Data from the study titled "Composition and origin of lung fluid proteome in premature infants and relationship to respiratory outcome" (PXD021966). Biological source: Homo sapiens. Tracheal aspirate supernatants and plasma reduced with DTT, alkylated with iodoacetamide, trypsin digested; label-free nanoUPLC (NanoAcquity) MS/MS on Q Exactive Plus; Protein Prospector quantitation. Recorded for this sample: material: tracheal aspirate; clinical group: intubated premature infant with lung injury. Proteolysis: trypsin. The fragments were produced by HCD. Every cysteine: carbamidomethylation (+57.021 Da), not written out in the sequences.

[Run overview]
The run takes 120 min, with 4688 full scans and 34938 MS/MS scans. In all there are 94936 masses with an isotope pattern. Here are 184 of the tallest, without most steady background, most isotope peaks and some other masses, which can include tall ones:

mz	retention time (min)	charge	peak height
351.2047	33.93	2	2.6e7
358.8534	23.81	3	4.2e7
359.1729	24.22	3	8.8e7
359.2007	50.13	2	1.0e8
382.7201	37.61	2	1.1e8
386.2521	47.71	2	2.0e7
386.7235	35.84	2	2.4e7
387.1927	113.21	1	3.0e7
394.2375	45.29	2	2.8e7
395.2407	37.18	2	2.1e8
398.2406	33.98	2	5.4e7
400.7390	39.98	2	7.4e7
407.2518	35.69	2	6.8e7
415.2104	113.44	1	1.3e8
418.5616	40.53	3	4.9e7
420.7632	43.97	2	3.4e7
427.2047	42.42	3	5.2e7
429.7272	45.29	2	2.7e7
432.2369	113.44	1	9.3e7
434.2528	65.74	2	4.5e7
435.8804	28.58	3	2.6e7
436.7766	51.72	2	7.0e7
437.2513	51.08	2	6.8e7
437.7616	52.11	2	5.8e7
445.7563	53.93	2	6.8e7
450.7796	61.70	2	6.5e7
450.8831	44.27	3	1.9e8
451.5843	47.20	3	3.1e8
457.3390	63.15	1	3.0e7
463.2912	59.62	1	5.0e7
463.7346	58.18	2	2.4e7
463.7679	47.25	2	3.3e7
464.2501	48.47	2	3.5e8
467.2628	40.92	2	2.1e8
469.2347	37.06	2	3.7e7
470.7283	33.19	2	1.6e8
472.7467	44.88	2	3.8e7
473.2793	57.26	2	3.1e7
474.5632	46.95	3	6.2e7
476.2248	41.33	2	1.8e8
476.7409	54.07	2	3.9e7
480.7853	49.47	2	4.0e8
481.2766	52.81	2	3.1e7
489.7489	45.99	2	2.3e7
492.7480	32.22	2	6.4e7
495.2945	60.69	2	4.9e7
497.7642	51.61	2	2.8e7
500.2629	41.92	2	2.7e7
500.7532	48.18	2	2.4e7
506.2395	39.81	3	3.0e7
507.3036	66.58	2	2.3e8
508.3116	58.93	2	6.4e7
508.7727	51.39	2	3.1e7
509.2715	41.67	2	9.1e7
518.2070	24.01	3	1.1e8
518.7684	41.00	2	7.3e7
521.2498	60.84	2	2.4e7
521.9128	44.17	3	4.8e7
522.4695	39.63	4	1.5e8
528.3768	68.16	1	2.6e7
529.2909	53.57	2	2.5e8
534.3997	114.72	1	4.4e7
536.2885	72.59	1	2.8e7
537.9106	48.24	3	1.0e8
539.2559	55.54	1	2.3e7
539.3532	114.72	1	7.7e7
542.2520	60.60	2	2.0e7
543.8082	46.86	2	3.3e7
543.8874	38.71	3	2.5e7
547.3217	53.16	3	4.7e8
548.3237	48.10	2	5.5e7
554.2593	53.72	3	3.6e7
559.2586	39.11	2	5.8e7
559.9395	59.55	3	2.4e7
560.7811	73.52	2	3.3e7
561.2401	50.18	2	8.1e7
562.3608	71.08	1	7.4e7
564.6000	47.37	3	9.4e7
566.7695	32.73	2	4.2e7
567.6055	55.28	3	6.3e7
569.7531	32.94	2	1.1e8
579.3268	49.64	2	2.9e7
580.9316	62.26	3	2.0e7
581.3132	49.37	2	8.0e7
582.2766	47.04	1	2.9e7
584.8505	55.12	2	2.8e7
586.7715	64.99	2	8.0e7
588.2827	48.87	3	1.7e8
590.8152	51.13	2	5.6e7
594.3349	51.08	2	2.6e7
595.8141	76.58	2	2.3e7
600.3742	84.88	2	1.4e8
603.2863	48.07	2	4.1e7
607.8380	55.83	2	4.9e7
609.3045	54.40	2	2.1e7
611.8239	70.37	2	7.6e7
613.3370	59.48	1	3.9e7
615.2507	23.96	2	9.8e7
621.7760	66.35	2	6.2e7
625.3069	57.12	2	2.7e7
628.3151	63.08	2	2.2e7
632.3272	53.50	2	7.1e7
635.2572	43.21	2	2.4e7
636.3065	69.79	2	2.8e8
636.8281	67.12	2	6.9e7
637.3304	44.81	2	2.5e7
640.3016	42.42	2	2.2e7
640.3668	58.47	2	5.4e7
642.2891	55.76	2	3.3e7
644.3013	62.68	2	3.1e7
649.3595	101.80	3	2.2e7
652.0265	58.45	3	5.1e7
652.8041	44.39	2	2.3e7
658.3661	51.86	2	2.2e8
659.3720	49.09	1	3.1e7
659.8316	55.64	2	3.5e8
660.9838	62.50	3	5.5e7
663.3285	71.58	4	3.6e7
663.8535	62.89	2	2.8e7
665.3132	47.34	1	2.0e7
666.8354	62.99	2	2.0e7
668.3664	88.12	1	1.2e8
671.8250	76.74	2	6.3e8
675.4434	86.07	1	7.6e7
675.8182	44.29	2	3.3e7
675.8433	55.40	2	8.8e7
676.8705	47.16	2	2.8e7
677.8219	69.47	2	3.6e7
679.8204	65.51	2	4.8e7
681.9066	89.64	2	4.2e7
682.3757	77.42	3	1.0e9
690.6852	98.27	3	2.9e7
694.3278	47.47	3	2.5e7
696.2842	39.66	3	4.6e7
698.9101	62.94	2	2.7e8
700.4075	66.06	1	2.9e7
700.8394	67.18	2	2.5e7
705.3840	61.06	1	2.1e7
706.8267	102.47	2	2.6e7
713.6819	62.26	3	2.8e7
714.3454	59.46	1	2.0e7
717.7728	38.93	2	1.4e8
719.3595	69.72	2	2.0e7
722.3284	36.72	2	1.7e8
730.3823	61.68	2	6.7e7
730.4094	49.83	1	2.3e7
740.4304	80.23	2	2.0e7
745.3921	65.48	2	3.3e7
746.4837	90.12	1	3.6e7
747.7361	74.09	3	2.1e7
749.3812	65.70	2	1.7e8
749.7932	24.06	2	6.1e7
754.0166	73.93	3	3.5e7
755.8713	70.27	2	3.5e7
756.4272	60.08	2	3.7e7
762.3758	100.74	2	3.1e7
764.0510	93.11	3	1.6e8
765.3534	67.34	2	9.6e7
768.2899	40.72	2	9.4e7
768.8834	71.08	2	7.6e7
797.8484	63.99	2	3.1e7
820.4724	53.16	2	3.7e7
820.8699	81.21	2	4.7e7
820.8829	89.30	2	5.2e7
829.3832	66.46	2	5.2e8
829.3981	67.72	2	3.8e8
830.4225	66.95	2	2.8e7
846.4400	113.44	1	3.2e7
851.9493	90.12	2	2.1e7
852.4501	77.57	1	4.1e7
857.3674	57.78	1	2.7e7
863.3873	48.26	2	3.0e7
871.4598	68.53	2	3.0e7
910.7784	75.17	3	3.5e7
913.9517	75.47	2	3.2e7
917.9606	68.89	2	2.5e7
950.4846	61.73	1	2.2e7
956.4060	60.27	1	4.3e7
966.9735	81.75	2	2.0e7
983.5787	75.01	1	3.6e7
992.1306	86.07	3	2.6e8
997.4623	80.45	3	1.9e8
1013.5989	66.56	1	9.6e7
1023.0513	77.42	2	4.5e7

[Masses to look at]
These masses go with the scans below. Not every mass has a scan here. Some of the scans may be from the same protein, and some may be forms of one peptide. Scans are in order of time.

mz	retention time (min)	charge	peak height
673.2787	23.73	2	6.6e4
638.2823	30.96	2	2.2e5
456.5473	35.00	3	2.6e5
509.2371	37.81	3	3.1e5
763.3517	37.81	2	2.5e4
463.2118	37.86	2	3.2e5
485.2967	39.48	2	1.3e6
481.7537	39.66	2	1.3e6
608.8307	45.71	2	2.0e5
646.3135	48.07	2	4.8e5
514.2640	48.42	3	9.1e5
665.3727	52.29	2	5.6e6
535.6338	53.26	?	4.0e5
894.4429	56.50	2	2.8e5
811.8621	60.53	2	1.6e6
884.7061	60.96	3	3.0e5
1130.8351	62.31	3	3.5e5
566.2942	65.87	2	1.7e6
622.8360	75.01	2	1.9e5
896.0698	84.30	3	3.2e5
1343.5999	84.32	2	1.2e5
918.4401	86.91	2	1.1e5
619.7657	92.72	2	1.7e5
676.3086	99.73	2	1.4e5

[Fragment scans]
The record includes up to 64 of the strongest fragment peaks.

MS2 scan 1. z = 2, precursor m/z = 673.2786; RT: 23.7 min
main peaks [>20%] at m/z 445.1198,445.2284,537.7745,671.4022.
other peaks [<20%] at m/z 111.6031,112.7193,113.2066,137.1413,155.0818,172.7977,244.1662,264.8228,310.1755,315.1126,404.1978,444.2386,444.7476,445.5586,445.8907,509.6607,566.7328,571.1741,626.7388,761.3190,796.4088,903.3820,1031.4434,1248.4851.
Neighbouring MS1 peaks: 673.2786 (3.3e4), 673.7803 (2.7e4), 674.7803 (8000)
Possible sequences:
- PGCGATEPGDCPK: 99%
Source protein: IgGFc-binding protein (FCGBP, Q9Y6R7)
Peak labels: 155.08 [b2] | 244.17 [y2] | 315.11 [b3] | 404.20 [y3] | 903.38 [y8] | 1031.44 [y10] | 1248.49 [y12]

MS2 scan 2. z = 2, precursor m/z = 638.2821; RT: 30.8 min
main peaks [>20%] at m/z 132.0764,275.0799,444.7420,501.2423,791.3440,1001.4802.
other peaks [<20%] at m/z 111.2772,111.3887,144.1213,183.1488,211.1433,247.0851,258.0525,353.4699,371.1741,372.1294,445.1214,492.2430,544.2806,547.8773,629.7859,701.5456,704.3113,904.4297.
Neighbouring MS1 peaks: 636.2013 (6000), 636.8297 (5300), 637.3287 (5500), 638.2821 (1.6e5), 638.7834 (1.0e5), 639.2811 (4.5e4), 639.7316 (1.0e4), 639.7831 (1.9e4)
Possible sequences:
- NCPLSCPANSR: 99%
Source protein: IgGFc-binding protein (FCGBP, Q9Y6R7)
Peak labels: 183.15 [internal PL-CO] | 211.14 [internal PL] | 247.09 [a2] | 258.05 [b2-NH3] | 275.08 [b2] | 371.17 [internal CPL] | 372.13 [b3] | 492.24 [y9-H2O²⁺] | 501.24 [y9²⁺] | 544.28 [y5] | 704.31 [y6] | 791.34 [y7] | 904.43 [y8] | 1001.48 [y9]

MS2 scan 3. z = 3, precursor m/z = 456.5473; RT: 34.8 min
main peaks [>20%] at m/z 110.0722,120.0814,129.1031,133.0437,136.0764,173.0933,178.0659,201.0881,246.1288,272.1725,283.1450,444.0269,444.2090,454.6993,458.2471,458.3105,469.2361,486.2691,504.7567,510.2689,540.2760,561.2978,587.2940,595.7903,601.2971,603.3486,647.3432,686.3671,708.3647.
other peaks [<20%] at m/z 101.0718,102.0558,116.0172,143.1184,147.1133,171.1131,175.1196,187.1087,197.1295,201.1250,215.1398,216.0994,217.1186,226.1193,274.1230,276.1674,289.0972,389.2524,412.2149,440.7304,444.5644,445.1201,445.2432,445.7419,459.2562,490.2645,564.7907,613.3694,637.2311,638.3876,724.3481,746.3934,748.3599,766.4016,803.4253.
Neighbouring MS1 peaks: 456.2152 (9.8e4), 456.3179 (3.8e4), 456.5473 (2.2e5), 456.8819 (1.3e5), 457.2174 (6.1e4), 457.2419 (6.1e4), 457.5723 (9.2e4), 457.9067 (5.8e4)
Possible sequences:
- CQAAGGHVEPWR: 99%
Source protein: IgGFc-binding protein (FCGBP, Q9Y6R7)
Peak labels: 101.07 [imm Q] | 102.06 [imm E] | 110.07 [imm H] | 133.04 [a1] | 175.12 [y1] | 289.10 [b2] | 412.21 [y6²⁺] | 440.73 [y7²⁺] | 458.25 [y3] | 469.24 [y8²⁺] | 504.76 [y9²⁺] | 540.28 [y10²⁺] | 587.29 [y4] | 595.79 [y11-NH3²⁺] | 686.37 [y5]

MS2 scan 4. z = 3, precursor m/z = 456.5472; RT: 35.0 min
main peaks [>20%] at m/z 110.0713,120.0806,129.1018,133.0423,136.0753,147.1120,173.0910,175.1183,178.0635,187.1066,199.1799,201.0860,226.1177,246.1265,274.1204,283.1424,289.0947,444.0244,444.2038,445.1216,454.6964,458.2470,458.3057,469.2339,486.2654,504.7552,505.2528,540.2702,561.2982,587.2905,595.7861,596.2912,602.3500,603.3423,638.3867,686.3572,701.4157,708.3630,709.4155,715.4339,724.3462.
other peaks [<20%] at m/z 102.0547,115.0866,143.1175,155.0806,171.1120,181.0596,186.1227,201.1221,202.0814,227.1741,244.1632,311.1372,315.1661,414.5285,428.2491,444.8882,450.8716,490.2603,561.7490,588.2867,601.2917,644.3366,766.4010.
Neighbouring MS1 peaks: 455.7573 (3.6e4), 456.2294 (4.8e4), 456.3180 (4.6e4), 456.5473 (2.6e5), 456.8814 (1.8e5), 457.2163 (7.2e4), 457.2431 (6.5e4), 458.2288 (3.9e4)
Same precursor as scan 3 and at about the same time. The peaks in common include that scan's b2, y1, y3, y4, y5, y8²⁺, y9²⁺ and y10²⁺.
Possible sequences:
- CQAAGGHVEPWR: 99%
Source protein: IgGFc-binding protein (FCGBP, Q9Y6R7)
Peak labels: 102.05 [imm E] | 110.07 [imm H] | 133.04 [a1] | 175.12 [y1] | 289.09 [b2] | 450.87 [precursor-NH3³⁺] | 458.25 [y3] | 469.23 [y8²⁺] | 504.76 [y9²⁺] | 505.25 [y9²⁺ iso1] | 540.27 [y10²⁺] | 587.29 [y4] | 595.79 [y11-NH3²⁺] | 596.29 [y11-NH3²⁺ iso1] | 686.36 [y5]

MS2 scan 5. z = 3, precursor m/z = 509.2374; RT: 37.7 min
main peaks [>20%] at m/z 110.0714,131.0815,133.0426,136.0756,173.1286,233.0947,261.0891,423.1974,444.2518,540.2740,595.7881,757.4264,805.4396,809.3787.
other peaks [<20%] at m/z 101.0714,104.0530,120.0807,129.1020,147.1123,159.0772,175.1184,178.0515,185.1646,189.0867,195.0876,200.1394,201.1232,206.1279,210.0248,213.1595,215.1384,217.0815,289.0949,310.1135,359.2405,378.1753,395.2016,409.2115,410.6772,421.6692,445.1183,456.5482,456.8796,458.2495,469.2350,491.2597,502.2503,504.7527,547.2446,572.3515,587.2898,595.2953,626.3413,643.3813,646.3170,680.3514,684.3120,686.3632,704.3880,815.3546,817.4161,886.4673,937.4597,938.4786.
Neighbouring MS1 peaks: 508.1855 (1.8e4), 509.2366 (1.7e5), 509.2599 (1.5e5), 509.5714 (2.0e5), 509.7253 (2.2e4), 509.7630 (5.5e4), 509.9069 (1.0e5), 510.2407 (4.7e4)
Against scan 3, this peptide measures about 158.07 Da heavier. Recurring here: scan 3's y1, y3, y4, y5, y8²⁺, y9²⁺ and y10²⁺.
Possible sequences:
- SACQAAGGHVEPWR: 99%
Source protein: IgGFc-binding protein (FCGBP, Q9Y6R7)
Peak labels: 101.07 [imm Q] | 110.07 [imm H] | 131.08 [a2] | 133.04 [imm C(cam)] | 159.08 [b2] | 175.12 [y1] | 423.20 [internal GHVE] | 456.55 [y12³⁺] | 456.88 [y12³⁺ iso1] | 458.25 [y3] | 469.24 [y8²⁺] | 504.75 [y9²⁺] | 540.27 [y10²⁺] | 587.29 [y4] | 595.30 [y11-H2O²⁺] | 595.79 [y11-NH3²⁺] | 684.31 [y12²⁺] | 686.36 [y5] | 937.46 [y8]

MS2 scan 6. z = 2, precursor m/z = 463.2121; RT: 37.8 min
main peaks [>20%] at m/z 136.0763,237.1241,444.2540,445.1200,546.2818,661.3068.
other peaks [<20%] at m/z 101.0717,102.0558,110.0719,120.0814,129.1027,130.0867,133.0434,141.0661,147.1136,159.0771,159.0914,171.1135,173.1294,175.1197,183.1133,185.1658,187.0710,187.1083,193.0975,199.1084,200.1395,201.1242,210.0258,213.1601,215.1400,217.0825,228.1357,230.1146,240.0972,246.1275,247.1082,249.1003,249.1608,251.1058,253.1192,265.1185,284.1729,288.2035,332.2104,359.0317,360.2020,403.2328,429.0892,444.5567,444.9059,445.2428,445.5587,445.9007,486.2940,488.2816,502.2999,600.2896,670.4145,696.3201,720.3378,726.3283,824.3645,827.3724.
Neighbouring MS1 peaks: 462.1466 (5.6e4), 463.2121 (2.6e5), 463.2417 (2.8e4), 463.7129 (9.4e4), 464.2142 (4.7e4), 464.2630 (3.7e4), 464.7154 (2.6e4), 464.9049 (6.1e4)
Possible sequences:
- TYDWNAR: 98%
Source protein: IgGFc-binding protein (FCGBP, Q9Y6R7)
Peak labels: 136.08 [imm Y] | 159.09 [imm W] | 175.12 [y1] | 237.12 [a2] | 247.11 [b2-H2O] | 265.12 [b2] | 360.20 [y3] | 546.28 [y4] | 661.31 [y5] | 824.36 [y6]

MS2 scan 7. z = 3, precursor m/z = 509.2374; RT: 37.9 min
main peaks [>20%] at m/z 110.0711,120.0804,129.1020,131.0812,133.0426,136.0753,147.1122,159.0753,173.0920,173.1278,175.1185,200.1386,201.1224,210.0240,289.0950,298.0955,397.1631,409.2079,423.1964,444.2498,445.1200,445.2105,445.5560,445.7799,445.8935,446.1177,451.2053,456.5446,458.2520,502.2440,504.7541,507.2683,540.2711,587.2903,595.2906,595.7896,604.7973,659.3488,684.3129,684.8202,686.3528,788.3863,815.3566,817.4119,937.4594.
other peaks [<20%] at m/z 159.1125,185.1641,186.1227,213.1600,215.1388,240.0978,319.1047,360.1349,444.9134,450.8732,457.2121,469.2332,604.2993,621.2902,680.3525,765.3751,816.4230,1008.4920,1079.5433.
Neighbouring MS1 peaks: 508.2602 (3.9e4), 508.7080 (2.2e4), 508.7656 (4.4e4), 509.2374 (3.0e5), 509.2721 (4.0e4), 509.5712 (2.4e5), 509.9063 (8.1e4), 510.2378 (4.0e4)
Same precursor as scan 5 and at about the same time. Shared peaks include that scan's y4, y5, y8, y8²⁺, y9²⁺, y10²⁺, y12²⁺ and y12³⁺.
Possible sequences:
- SACQAAGGHVEPWR: 99%
Source protein: IgGFc-binding protein (FCGBP, Q9Y6R7)
Peak labels: 110.07 [imm H] | 131.08 [a2] | 133.04 [imm C(cam)] | 159.08 [b2] | 175.12 [y1] | 319.10 [b3] | 360.13 [internal ACQ] | 423.20 [internal GHVE] | 456.54 [y12³⁺] | 458.25 [y3] | 469.23 [y8²⁺] | 504.75 [y9²⁺] | 540.27 [y10²⁺] | 587.29 [y4] | 595.29 [y11-H2O²⁺] | 595.79 [y11-NH3²⁺] | 604.30 [y11²⁺] | 684.31 [y12²⁺] | 684.82 [y12²⁺ iso1] | 686.35 [y5] | 937.46 [y8] | 1008.49 [y9] | 1079.54 [y10]

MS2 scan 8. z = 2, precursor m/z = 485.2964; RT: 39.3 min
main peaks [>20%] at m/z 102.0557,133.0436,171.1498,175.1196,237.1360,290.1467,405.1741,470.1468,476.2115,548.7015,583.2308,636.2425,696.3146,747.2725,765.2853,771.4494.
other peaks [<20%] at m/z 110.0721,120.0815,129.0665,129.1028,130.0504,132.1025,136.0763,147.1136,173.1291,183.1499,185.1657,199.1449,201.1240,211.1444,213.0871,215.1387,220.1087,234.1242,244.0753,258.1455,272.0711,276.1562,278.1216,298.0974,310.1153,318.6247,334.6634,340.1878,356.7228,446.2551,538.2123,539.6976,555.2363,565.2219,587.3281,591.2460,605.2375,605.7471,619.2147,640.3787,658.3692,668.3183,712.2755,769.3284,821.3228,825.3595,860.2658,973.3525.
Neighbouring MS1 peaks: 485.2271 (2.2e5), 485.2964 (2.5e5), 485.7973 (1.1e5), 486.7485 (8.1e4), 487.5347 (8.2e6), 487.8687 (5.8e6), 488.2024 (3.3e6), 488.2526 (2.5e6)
Possible sequences:
- VVLANGQIR: 70%
- something unlisted: 30%
Source protein: IgGFc-binding protein (FCGBP, Q9Y6R7), if the peptide is right
Peak labels: 171.15 [a2] | 175.12 [y1] | 199.14 [b2] | 587.33 [y5] | 658.37 [y6] | 771.45 [y7]

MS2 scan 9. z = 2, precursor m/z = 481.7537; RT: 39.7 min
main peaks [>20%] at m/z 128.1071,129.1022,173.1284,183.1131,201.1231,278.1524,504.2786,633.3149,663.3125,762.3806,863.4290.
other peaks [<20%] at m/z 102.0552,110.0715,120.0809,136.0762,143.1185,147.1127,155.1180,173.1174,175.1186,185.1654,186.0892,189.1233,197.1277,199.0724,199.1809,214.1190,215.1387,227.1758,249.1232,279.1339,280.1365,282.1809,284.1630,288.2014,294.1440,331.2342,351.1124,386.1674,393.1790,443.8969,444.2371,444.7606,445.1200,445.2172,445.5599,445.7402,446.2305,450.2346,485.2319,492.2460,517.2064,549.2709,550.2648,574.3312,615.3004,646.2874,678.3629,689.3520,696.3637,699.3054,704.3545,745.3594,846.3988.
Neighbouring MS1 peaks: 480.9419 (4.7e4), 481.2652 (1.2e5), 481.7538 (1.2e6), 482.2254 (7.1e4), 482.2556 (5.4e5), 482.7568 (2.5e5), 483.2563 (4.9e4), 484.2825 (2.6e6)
Possible sequences:
- VTVNGVDMK: 99%
Source protein: IgGFc-binding protein (FCGBP, Q9Y6R7)
Peak labels: 129.10 [y1-H2O] | 147.11 [y1] | 173.13 [a2] | 183.11 [b2-H2O] | 201.12 [b2] | 214.12 [internal VN] | 278.15 [y2] | 282.18 [b3-H2O] | 386.17 [internal NGVD] | 393.18 [y3] | 492.25 [y4] | 549.27 [y5] | 646.29 [y6-NH3] | 663.31 [y6] | 745.36 [y7-NH3] | 762.38 [y7] | 846.40 [y8-NH3] | 863.43 [y8]

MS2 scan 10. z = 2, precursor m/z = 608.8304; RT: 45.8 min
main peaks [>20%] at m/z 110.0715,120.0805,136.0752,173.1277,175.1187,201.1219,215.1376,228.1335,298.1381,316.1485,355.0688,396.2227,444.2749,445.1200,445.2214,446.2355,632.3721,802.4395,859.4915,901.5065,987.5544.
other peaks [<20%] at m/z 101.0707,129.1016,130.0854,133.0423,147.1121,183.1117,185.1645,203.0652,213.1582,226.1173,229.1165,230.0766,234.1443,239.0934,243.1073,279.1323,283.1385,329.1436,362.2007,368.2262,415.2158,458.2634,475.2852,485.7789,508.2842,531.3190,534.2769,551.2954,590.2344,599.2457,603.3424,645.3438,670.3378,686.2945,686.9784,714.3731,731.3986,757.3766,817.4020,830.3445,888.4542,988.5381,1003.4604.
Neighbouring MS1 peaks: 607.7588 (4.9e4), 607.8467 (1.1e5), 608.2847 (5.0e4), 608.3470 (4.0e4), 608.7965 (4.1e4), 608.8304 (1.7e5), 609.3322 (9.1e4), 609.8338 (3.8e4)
Possible sequences:
- DSLVAQQLQSK: 99%
Source protein: IgGFc-binding protein (FCGBP, Q9Y6R7)
Peak labels: 101.07 [imm Q] | 129.10 [y1-H2O] | 130.09 [y1-NH3] | 147.11 [y1] | 203.07 [b2] | 234.14 [y2] | 298.14 [b3-H2O] | 316.15 [b3] | 362.20 [y3] | 415.22 [b4] | 458.26 [y4-NH3] | 475.29 [y4] | 603.34 [y5] | 714.37 [y6-NH3] | 731.40 [y6] | 802.44 [y7] | 901.51 [y8]

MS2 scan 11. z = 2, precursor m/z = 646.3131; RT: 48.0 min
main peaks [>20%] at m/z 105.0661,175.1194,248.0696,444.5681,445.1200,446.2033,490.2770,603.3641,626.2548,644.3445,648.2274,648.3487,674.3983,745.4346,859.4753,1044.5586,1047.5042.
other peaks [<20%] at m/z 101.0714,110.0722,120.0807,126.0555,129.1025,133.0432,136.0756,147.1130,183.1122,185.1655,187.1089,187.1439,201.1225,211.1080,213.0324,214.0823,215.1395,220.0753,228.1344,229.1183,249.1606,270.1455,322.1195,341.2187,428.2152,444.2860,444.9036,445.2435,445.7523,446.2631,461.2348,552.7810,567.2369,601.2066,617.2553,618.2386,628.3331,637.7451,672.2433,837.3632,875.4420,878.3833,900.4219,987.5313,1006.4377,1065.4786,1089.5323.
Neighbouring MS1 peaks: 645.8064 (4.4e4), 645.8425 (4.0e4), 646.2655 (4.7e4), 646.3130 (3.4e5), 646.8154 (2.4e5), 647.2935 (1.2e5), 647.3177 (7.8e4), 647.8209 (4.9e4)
Possible sequences:
- SCGQNAALPAFR: 99%
Source protein: IgGFc-binding protein (FCGBP, Q9Y6R7)
Peak labels: 101.07 [imm Q] | 120.08 [imm F] | 133.04 [imm C(cam)] | 175.12 [y1] | 220.08 [a2] | 248.07 [b2] | 490.28 [y4] | 601.21 [b6-NH3] | 603.36 [y5] | 672.24 [b7-NH3] | 674.40 [y6] | 745.43 [y7] | 859.48 [y8] | 987.53 [y9] | 1044.56 [y10]

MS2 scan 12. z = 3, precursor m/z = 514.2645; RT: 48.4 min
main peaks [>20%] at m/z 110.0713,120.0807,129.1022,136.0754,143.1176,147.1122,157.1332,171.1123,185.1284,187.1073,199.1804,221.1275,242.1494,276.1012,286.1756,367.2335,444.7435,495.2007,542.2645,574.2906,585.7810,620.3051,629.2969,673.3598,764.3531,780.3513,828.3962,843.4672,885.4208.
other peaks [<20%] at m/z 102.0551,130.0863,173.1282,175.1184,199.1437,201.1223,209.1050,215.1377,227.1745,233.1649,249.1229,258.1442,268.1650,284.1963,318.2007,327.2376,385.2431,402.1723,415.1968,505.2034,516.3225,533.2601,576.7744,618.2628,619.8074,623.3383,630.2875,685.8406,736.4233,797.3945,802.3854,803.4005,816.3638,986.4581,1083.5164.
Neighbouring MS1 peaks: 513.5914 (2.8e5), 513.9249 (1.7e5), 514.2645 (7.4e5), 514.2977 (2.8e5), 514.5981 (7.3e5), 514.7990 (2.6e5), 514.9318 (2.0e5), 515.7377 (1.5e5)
Possible sequences:
- GLLSSPTGPLSSCHK: 99%
Source protein: IgGFc-binding protein (FCGBP, Q9Y6R7)
Peak labels: 110.07 [imm H] | 129.10 [y1-H2O] | 130.09 [y1-NH3] | 143.12 [a2] | 147.11 [y1] | 171.11 [b2] | 268.17 [internal GPL] | 284.20 [b3] | 533.26 [y10-H2O²⁺] | 542.26 [y10²⁺] | 576.77 [y11-H2O²⁺] | 585.78 [y11²⁺] | 618.26 [y5] | 629.30 [y12²⁺] | 685.84 [y13²⁺] | 828.40 [y7] | 885.42 [y8] | 986.46 [y9] | 1083.52 [y10]

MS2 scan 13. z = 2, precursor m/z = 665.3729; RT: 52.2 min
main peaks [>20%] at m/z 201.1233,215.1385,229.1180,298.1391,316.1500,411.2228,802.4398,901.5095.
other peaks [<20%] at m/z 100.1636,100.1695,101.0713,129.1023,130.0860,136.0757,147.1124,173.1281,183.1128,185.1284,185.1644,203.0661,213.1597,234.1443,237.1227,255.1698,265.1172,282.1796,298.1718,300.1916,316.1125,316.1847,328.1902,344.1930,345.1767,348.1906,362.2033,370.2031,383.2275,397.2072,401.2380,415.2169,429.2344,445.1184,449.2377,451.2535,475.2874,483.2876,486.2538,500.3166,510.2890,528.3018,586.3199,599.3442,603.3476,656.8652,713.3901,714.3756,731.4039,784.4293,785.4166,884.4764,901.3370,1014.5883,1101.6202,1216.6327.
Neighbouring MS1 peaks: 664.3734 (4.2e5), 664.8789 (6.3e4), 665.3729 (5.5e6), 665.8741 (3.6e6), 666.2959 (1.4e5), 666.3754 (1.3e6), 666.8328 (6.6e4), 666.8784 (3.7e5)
Relative to scan 10, this peptide measures about 113.08 Da heavier. Recurring here: scan 10's y1, y2, y3, y4, y5, y6, y7 and y8. Shifted by that mass: that scan's b2 to 316.15 (b3 here), b3 to 429.23 (b4 here), b4 to 528.30 (b5 here).
Possible sequences:
- LDSLVAQQLQSK: 99%
Source protein: IgGFc-binding protein (FCGBP, Q9Y6R7)
Peak labels: 101.07 [imm Q] | 129.10 [y1-H2O] | 130.09 [y1-NH3] | 147.11 [y1] | 185.16 [internal LV-CO] | 201.12 [a2] | 203.07 [internal DS] | 213.16 [internal LV] | 229.12 [b2] | 234.14 [y2] | 282.18 [internal SLV-H2O] | 298.14 [b3-H2O] | 300.19 [internal SLV] | 316.15 [b3] | 344.19 [y3-H2O] | 345.18 [y3-NH3] | 362.20 [y3] | 401.24 [a4] | 411.22 [b4-H2O] | 415.22 [internal DSLV] | 429.23 [b4] | 451.25 [y8²⁺] | 475.29 [y4] | 510.29 [b5-H2O] | 528.30 [b5] | 586.32 [y5-NH3] | 599.34 [b6] | 603.35 [y5] | 713.39 [y6-H2O] | 714.38 [y6-NH3] | 731.40 [y6] | 784.43 [y7-H2O] | 785.42 [y7-NH3] | 802.44 [y7] | 884.48 [y8-NH3] | 901.51 [y8] | 1014.59 [y9] | 1101.62 [y10]

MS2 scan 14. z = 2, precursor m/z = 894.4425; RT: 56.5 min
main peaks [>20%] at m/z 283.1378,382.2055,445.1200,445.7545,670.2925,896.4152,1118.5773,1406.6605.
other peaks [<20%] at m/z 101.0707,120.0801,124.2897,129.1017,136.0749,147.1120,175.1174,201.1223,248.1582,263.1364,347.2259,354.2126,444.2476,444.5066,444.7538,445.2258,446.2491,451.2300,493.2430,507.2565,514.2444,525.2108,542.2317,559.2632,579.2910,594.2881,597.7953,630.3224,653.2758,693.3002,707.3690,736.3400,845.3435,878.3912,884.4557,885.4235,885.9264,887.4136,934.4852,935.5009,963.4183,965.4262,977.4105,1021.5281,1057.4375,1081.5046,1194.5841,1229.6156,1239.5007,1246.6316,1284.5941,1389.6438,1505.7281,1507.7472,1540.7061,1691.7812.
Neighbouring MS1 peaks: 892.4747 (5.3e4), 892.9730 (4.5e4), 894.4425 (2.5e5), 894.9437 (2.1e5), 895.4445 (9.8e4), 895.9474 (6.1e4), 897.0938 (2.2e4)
Possible sequences:
- PGQVCQPSGGILSCVTK: 99%
Source protein: IgGFc-binding protein (FCGBP, Q9Y6R7)
Peak labels: 101.07 [imm Q] | 129.10 [y1-H2O] | 147.11 [y1] | 201.12 [internal LS] | 248.16 [y2] | 283.14 [b3] | 347.23 [y3] | 354.21 [a4] | 382.21 [b4] | 507.26 [y4] | 525.21 [b5-NH3] | 542.23 [b5] | 594.29 [y5] | 653.28 [b6-NH3] | 670.29 [b6] | 707.37 [y6] | 885.42 [precursor-H2O²⁺] | 885.93 [precursor-NH3²⁺] | 934.49 [y9] | 1021.53 [y10] | 1081.50 [b11] | 1118.58 [y11] | 1194.58 [b12] | 1229.62 [y12-NH3] | 1246.63 [y12] | 1389.64 [y13-NH3] | 1406.66 [y13] | 1505.73 [y14] | 1540.71 [b15]

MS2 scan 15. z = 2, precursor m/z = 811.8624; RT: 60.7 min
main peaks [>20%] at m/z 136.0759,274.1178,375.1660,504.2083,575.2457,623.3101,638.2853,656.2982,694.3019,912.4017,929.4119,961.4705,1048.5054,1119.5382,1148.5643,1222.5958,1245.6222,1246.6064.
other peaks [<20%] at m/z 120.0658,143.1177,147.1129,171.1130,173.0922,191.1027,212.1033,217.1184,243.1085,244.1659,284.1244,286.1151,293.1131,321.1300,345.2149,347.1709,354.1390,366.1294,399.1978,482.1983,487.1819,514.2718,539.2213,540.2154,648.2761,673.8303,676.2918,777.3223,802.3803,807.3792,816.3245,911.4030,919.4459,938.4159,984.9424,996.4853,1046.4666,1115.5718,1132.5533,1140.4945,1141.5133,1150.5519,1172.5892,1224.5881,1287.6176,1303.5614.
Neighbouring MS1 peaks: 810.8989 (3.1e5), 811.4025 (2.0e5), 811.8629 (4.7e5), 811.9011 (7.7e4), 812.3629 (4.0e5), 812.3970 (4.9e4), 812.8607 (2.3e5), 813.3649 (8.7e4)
Possible sequences:
- EQGGQGVCLPNYEAT: 99%
Source protein: IgGFc-binding protein (FCGBP, Q9Y6R7)
Peak labels: 120.07 [y1] | 136.08 [imm Y] | 173.09 [y2-H2O] | 191.10 [y2] | 243.11 [internal QGG] | 354.14 [b4-H2O] | 375.17 [internal PNY] | 482.20 [b5-H2O] | 504.21 [internal PNYE] | 539.22 [b6-H2O] | 540.22 [b6-NH3] | 575.25 [internal PNYEA] | 638.29 [b7-H2O] | 656.30 [b7] | 676.29 [y6-H2O] | 694.30 [y6] | 807.38 [y7] | 816.32 [b8] | 911.40 [b9-H2O] | 912.40 [b9-NH3] | 929.41 [b9] | 1140.49 [b11] | 1303.56 [b12]

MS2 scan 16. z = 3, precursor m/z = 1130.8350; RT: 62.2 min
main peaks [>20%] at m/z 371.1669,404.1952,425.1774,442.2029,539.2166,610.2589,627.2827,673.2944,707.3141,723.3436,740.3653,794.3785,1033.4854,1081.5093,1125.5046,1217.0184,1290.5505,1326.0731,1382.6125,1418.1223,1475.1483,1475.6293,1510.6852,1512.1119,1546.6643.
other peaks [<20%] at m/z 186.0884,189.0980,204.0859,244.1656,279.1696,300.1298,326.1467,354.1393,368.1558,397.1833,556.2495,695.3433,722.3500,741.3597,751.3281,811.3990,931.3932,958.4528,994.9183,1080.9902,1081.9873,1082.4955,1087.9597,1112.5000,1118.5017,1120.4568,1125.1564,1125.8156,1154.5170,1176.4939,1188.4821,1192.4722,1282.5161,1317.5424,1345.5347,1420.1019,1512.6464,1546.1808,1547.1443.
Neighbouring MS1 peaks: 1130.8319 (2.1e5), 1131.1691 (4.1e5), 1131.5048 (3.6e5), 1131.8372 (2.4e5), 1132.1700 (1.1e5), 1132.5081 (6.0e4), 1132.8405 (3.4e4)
Possible sequences:
- GGGQAANALAFGNSWQEETRPGCGATEPGDCPK: 99%
Source protein: IgGFc-binding protein (FCGBP, Q9Y6R7)
Peak labels: 186.09 [internal GQ] | 244.17 [y2] | 300.13 [b4] | 354.14 [b5-NH3] | 371.17 [b5] | 404.20 [y3] | 425.18 [b6-NH3] | 442.20 [b6] | 539.22 [b7-NH3] | 556.25 [b7] | 610.26 [b8-NH3] | 627.28 [b8] | 673.29 [y6] | 722.35 [b9-H2O] | 723.34 [b9-NH3] | 740.37 [b9] | 751.33 [y14²⁺] | 794.38 [b10-NH3] | 811.40 [b10] | 994.92 [y18²⁺] | 1087.96 [y19²⁺] | 1112.50 [b13-NH3] | 1125.16 [precursor-NH3³⁺] | 1188.48 [y21²⁺] | 1217.02 [y22²⁺] | 1290.55 [y23²⁺] | 1317.54 [y24-NH3²⁺] | 1326.07 [y24²⁺] | 1345.53 [y13] | 1382.61 [y25²⁺] | 1418.12 [y26²⁺] | 1475.15 [y27²⁺] | 1510.69 [y28²⁺] | 1546.18 [y29²⁺]

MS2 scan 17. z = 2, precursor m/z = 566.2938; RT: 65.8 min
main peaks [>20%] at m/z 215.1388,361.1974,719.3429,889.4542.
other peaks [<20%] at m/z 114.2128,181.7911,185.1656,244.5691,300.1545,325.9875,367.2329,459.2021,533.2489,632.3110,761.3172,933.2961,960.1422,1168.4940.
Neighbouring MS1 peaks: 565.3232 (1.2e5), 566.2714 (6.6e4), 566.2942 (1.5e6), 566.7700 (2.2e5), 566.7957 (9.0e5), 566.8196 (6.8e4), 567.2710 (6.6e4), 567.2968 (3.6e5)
Possible sequences:
- ELGISVGDWR: 99%
Source protein: IgGFc-binding protein (FCGBP, Q9Y6R7)
Peak labels: 215.14 [a2] | 300.15 [b3] | 361.20 [y2] | 459.20 [y3-NH3] | 533.25 [y4] | 632.31 [y5] | 719.34 [y6] | 889.45 [y8]

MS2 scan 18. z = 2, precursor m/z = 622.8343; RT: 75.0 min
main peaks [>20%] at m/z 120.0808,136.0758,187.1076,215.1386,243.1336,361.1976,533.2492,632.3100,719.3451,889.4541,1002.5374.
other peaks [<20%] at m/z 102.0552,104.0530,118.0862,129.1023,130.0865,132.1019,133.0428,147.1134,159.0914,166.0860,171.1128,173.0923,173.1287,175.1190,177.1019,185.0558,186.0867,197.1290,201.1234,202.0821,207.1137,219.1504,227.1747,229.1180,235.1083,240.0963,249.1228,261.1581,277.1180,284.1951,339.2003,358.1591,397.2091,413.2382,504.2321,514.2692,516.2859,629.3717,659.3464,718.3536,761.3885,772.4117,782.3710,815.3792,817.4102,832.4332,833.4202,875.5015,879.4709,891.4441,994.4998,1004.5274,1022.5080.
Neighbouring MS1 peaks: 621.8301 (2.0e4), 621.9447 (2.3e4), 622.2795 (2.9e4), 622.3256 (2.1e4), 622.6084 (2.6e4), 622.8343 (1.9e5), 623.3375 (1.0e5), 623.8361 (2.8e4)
Against scan 17, this peptide measures about 113.08 Da heavier. Recurring here: that scan's y2, y4, y5, y6 and y8. Moved by the same mass: that scan's b3 to 413.24 (b4 here).
Possible sequences:
- LELGISVGDWR: 99%
Source protein: IgGFc-binding protein (FCGBP, Q9Y6R7)
Peak labels: 102.06 [imm E] | 159.09 [imm W] | 171.11 [internal LG] | 173.13 [internal IS-CO] | 175.12 [y1] | 187.11 [internal SV] | 201.12 [internal IS] | 215.14 [a2] | 243.13 [b2] | 284.20 [internal LGI] | 361.20 [y2] | 413.24 [b4] | 533.25 [y4] | 632.31 [y5] | 719.35 [y6] | 832.43 [y7] | 889.45 [y8] | 1002.54 [y9]

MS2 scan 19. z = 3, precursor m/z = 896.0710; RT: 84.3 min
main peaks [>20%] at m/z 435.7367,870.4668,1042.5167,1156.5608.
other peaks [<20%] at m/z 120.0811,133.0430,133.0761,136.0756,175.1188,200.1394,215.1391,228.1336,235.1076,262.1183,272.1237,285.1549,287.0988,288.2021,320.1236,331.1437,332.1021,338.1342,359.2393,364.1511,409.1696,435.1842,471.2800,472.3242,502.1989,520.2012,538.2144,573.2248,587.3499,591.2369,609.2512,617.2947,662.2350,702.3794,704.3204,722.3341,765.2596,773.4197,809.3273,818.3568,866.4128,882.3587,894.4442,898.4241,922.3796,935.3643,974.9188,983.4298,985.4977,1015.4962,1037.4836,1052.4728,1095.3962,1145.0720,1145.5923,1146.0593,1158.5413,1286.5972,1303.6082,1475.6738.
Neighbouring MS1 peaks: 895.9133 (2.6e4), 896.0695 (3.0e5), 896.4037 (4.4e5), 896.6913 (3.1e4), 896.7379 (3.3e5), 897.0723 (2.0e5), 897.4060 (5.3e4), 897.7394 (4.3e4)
Possible sequences:
- SSYAEALCGLCGNFNGDPADDLALR: 99%
Source protein: IgGFc-binding protein (FCGBP, Q9Y6R7)
Peak labels: 120.08 [imm F] | 133.04 [imm C(cam)] | 136.08 [imm Y] | 175.12 [y1] | 235.11 [internal YA] | 262.12 [internal NF] | 272.12 [internal AEA] | 287.10 [internal NGD] | 288.20 [y2] | 320.12 [b3-H2O] | 331.14 [internal LCG] | 332.10 [internal CGN] | 338.13 [b3] | 359.24 [y3] | 364.15 [internal YAE] | 409.17 [b4] | 435.18 [internal YAEA] | 435.74 [y8²⁺] | 472.32 [y4] | 520.20 [b5-H2O] | 538.21 [b5] | 587.35 [y5] | 591.24 [b6-H2O] | 609.25 [b6] | 702.38 [y6] | 704.32 [b7-H2O] | 722.33 [b7] | 773.42 [y7] | 870.47 [y8] | 882.36 [b8] | 985.50 [y9] | 1042.52 [y10] | 1052.47 [b10] | 1156.56 [y11] | 1286.60 [y12-NH3]

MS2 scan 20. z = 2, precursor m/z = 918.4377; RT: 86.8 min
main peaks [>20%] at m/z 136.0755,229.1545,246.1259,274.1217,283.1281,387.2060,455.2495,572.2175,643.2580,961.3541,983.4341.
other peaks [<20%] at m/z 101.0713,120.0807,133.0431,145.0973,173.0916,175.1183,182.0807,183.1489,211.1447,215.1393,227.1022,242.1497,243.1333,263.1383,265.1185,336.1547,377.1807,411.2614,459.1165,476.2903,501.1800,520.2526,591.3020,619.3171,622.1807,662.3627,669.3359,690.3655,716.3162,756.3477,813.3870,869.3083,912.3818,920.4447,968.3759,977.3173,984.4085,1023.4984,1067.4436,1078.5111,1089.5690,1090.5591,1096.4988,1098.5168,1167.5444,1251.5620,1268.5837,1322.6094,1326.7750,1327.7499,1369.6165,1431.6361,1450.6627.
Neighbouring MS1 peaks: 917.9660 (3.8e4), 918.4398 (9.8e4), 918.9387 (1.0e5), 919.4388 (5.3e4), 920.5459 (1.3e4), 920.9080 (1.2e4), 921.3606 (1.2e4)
Possible sequences:
- CLLPGQSGPLCDALATY: 90%
Source protein: IgGFc-binding protein (FCGBP, Q9Y6R7)
Peak labels: 101.07 [imm Q] | 133.04 [a1] | 136.08 [imm Y] | 182.08 [y1] | 246.13 [a2] | 265.12 [y2-H2O] | 274.12 [b2] | 283.13 [y2] | 336.15 [y3-H2O] | 387.21 [b3] | 669.34 [b6] | 813.39 [b8] | 1167.54 [y11] | 1369.62 [b13] | 1431.64 [y14-H2O]

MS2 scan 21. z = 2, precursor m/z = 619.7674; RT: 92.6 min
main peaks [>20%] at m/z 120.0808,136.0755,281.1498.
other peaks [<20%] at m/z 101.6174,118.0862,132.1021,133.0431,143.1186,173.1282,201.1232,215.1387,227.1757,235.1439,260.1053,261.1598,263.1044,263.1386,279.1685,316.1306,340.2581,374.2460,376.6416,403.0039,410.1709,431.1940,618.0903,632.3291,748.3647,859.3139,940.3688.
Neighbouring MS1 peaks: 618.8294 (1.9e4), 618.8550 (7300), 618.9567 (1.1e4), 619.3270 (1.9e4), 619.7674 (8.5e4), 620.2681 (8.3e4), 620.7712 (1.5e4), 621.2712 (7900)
Possible sequences:
- FDFMGTCVYV: 99%
Source protein: IgGFc-binding protein (FCGBP, Q9Y6R7)
Peak labels: 118.09 [y1] | 120.08 [imm F] | 133.04 [imm C(cam)] | 136.08 [imm Y] | 260.11 [internal CV] | 263.10 [b2] | 263.14 [y2-H2O] | 281.15 [y2] | 410.17 [b3] | 859.31 [b7] | 940.37 [b8-H2O]

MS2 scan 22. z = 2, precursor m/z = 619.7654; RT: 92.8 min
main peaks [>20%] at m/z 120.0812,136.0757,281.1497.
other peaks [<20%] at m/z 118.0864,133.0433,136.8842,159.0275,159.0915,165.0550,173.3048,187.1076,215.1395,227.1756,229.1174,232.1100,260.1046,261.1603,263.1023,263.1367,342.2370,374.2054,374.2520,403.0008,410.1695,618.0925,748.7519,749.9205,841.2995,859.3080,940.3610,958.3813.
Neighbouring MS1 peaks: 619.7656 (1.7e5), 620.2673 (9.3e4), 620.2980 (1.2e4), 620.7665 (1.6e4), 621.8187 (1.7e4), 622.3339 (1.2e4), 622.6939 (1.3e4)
Same precursor as scan 21 and at about the same time. Shared peaks include scan 21's b2, b3, b7, y1 and y2.
Possible sequences:
- FDFMGTCVYV: 99%
Source protein: IgGFc-binding protein (FCGBP, Q9Y6R7)
Peak labels: 118.09 [y1] | 120.08 [imm F] | 133.04 [imm C(cam)] | 136.08 [imm Y] | 232.11 [internal CV-CO] | 260.10 [internal CV] | 263.10 [b2] | 263.14 [y2-H2O] | 281.15 [y2] | 410.17 [b3] | 841.30 [b7-H2O] | 859.31 [b7] | 940.36 [b8-H2O] | 958.38 [b8]

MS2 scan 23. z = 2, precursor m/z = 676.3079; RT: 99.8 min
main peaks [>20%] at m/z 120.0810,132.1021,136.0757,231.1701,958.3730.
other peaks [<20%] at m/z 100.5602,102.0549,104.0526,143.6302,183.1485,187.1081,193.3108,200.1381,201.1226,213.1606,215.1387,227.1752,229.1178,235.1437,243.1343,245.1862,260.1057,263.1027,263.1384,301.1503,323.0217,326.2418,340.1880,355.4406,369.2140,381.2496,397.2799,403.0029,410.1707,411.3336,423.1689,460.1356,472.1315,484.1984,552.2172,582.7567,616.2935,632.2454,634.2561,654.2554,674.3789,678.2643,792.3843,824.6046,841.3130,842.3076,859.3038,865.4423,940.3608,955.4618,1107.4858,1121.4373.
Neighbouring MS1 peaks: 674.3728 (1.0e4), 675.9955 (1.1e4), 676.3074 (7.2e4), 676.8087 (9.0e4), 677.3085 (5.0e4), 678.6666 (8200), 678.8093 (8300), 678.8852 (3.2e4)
Relative to scan 21, this peptide measures about 113.08 Da heavier. Shared peaks include scan 21's b2, b3 and b7. Shifted by that mass: scan 21's y1 to 231.17 (y2 here).
Possible sequences:
- FDFMGTCVYVL: 99%
Source protein: IgGFc-binding protein (FCGBP, Q9Y6R7)
Peak labels: 104.05 [imm M] | 120.08 [imm F] | 132.10 [y1] | 136.08 [imm Y] | 213.16 [y2-H2O] | 231.17 [y2] | 235.14 [internal VY-CO] | 260.11 [internal CV] | 263.10 [b2] | 263.14 [internal VY] | 410.17 [b3] | 423.17 [internal CVY] | 859.30 [b7] | 940.36 [b8-H2O] | 958.37 [b8] | 1121.44 [b9]

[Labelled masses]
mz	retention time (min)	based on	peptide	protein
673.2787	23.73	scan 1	PGCGATEPGDCPK	FCGBP
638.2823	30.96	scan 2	NCPLSCPANSR	FCGBP
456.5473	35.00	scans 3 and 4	CQAAGGHVEPWR	FCGBP
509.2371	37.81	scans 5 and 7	SACQAAGGHVEPWR	FCGBP
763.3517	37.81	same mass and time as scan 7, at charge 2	SACQAAGGHVEPWR	FCGBP
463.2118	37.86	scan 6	TYDWNAR	FCGBP
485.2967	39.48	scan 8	VVLANGQIR (uncertain)	FCGBP, if the peptide is right
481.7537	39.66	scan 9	VTVNGVDMK	FCGBP
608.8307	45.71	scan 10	DSLVAQQLQSK	FCGBP
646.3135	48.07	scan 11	SCGQNAALPAFR	FCGBP
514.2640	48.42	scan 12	GLLSSPTGPLSSCHK	FCGBP
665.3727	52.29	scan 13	LDSLVAQQLQSK	FCGBP
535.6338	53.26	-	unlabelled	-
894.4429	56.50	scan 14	PGQVCQPSGGILSCVTK	FCGBP
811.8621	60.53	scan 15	EQGGQGVCLPNYEAT	FCGBP
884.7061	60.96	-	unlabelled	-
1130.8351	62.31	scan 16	GGGQAANALAFGNSWQEETRPGCGATEPGDCPK	FCGBP
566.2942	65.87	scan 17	ELGISVGDWR	FCGBP
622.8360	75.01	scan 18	LELGISVGDWR	FCGBP
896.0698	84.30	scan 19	SSYAEALCGLCGNFNGDPADDLALR	FCGBP
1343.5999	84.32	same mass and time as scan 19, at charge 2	SSYAEALCGLCGNFNGDPADDLALR	FCGBP
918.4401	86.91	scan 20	CLLPGQSGPLCDALATY	FCGBP
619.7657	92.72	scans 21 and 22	FDFMGTCVYV	FCGBP
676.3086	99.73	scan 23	FDFMGTCVYVL	FCGBP

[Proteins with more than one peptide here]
- Scans 1, 2, 3, 4, 5, 6, 7, 9, 10, 11, 12, 13, 14, 15, 16, 17, 18, 19, 20, 21, 22 and 23: 19 peptides of IgGFc-binding protein (FCGBP, Q9Y6R7). These scans cover residues 726-736, 740-750, 893-904, 980-986, 993-1062, 1096-1112, 1268-1278, 1329-1337, 1462-1476, 1510-1523, 1626-1642 and 1658-1672 of its 5405 residues. Scan 8 may belong here too.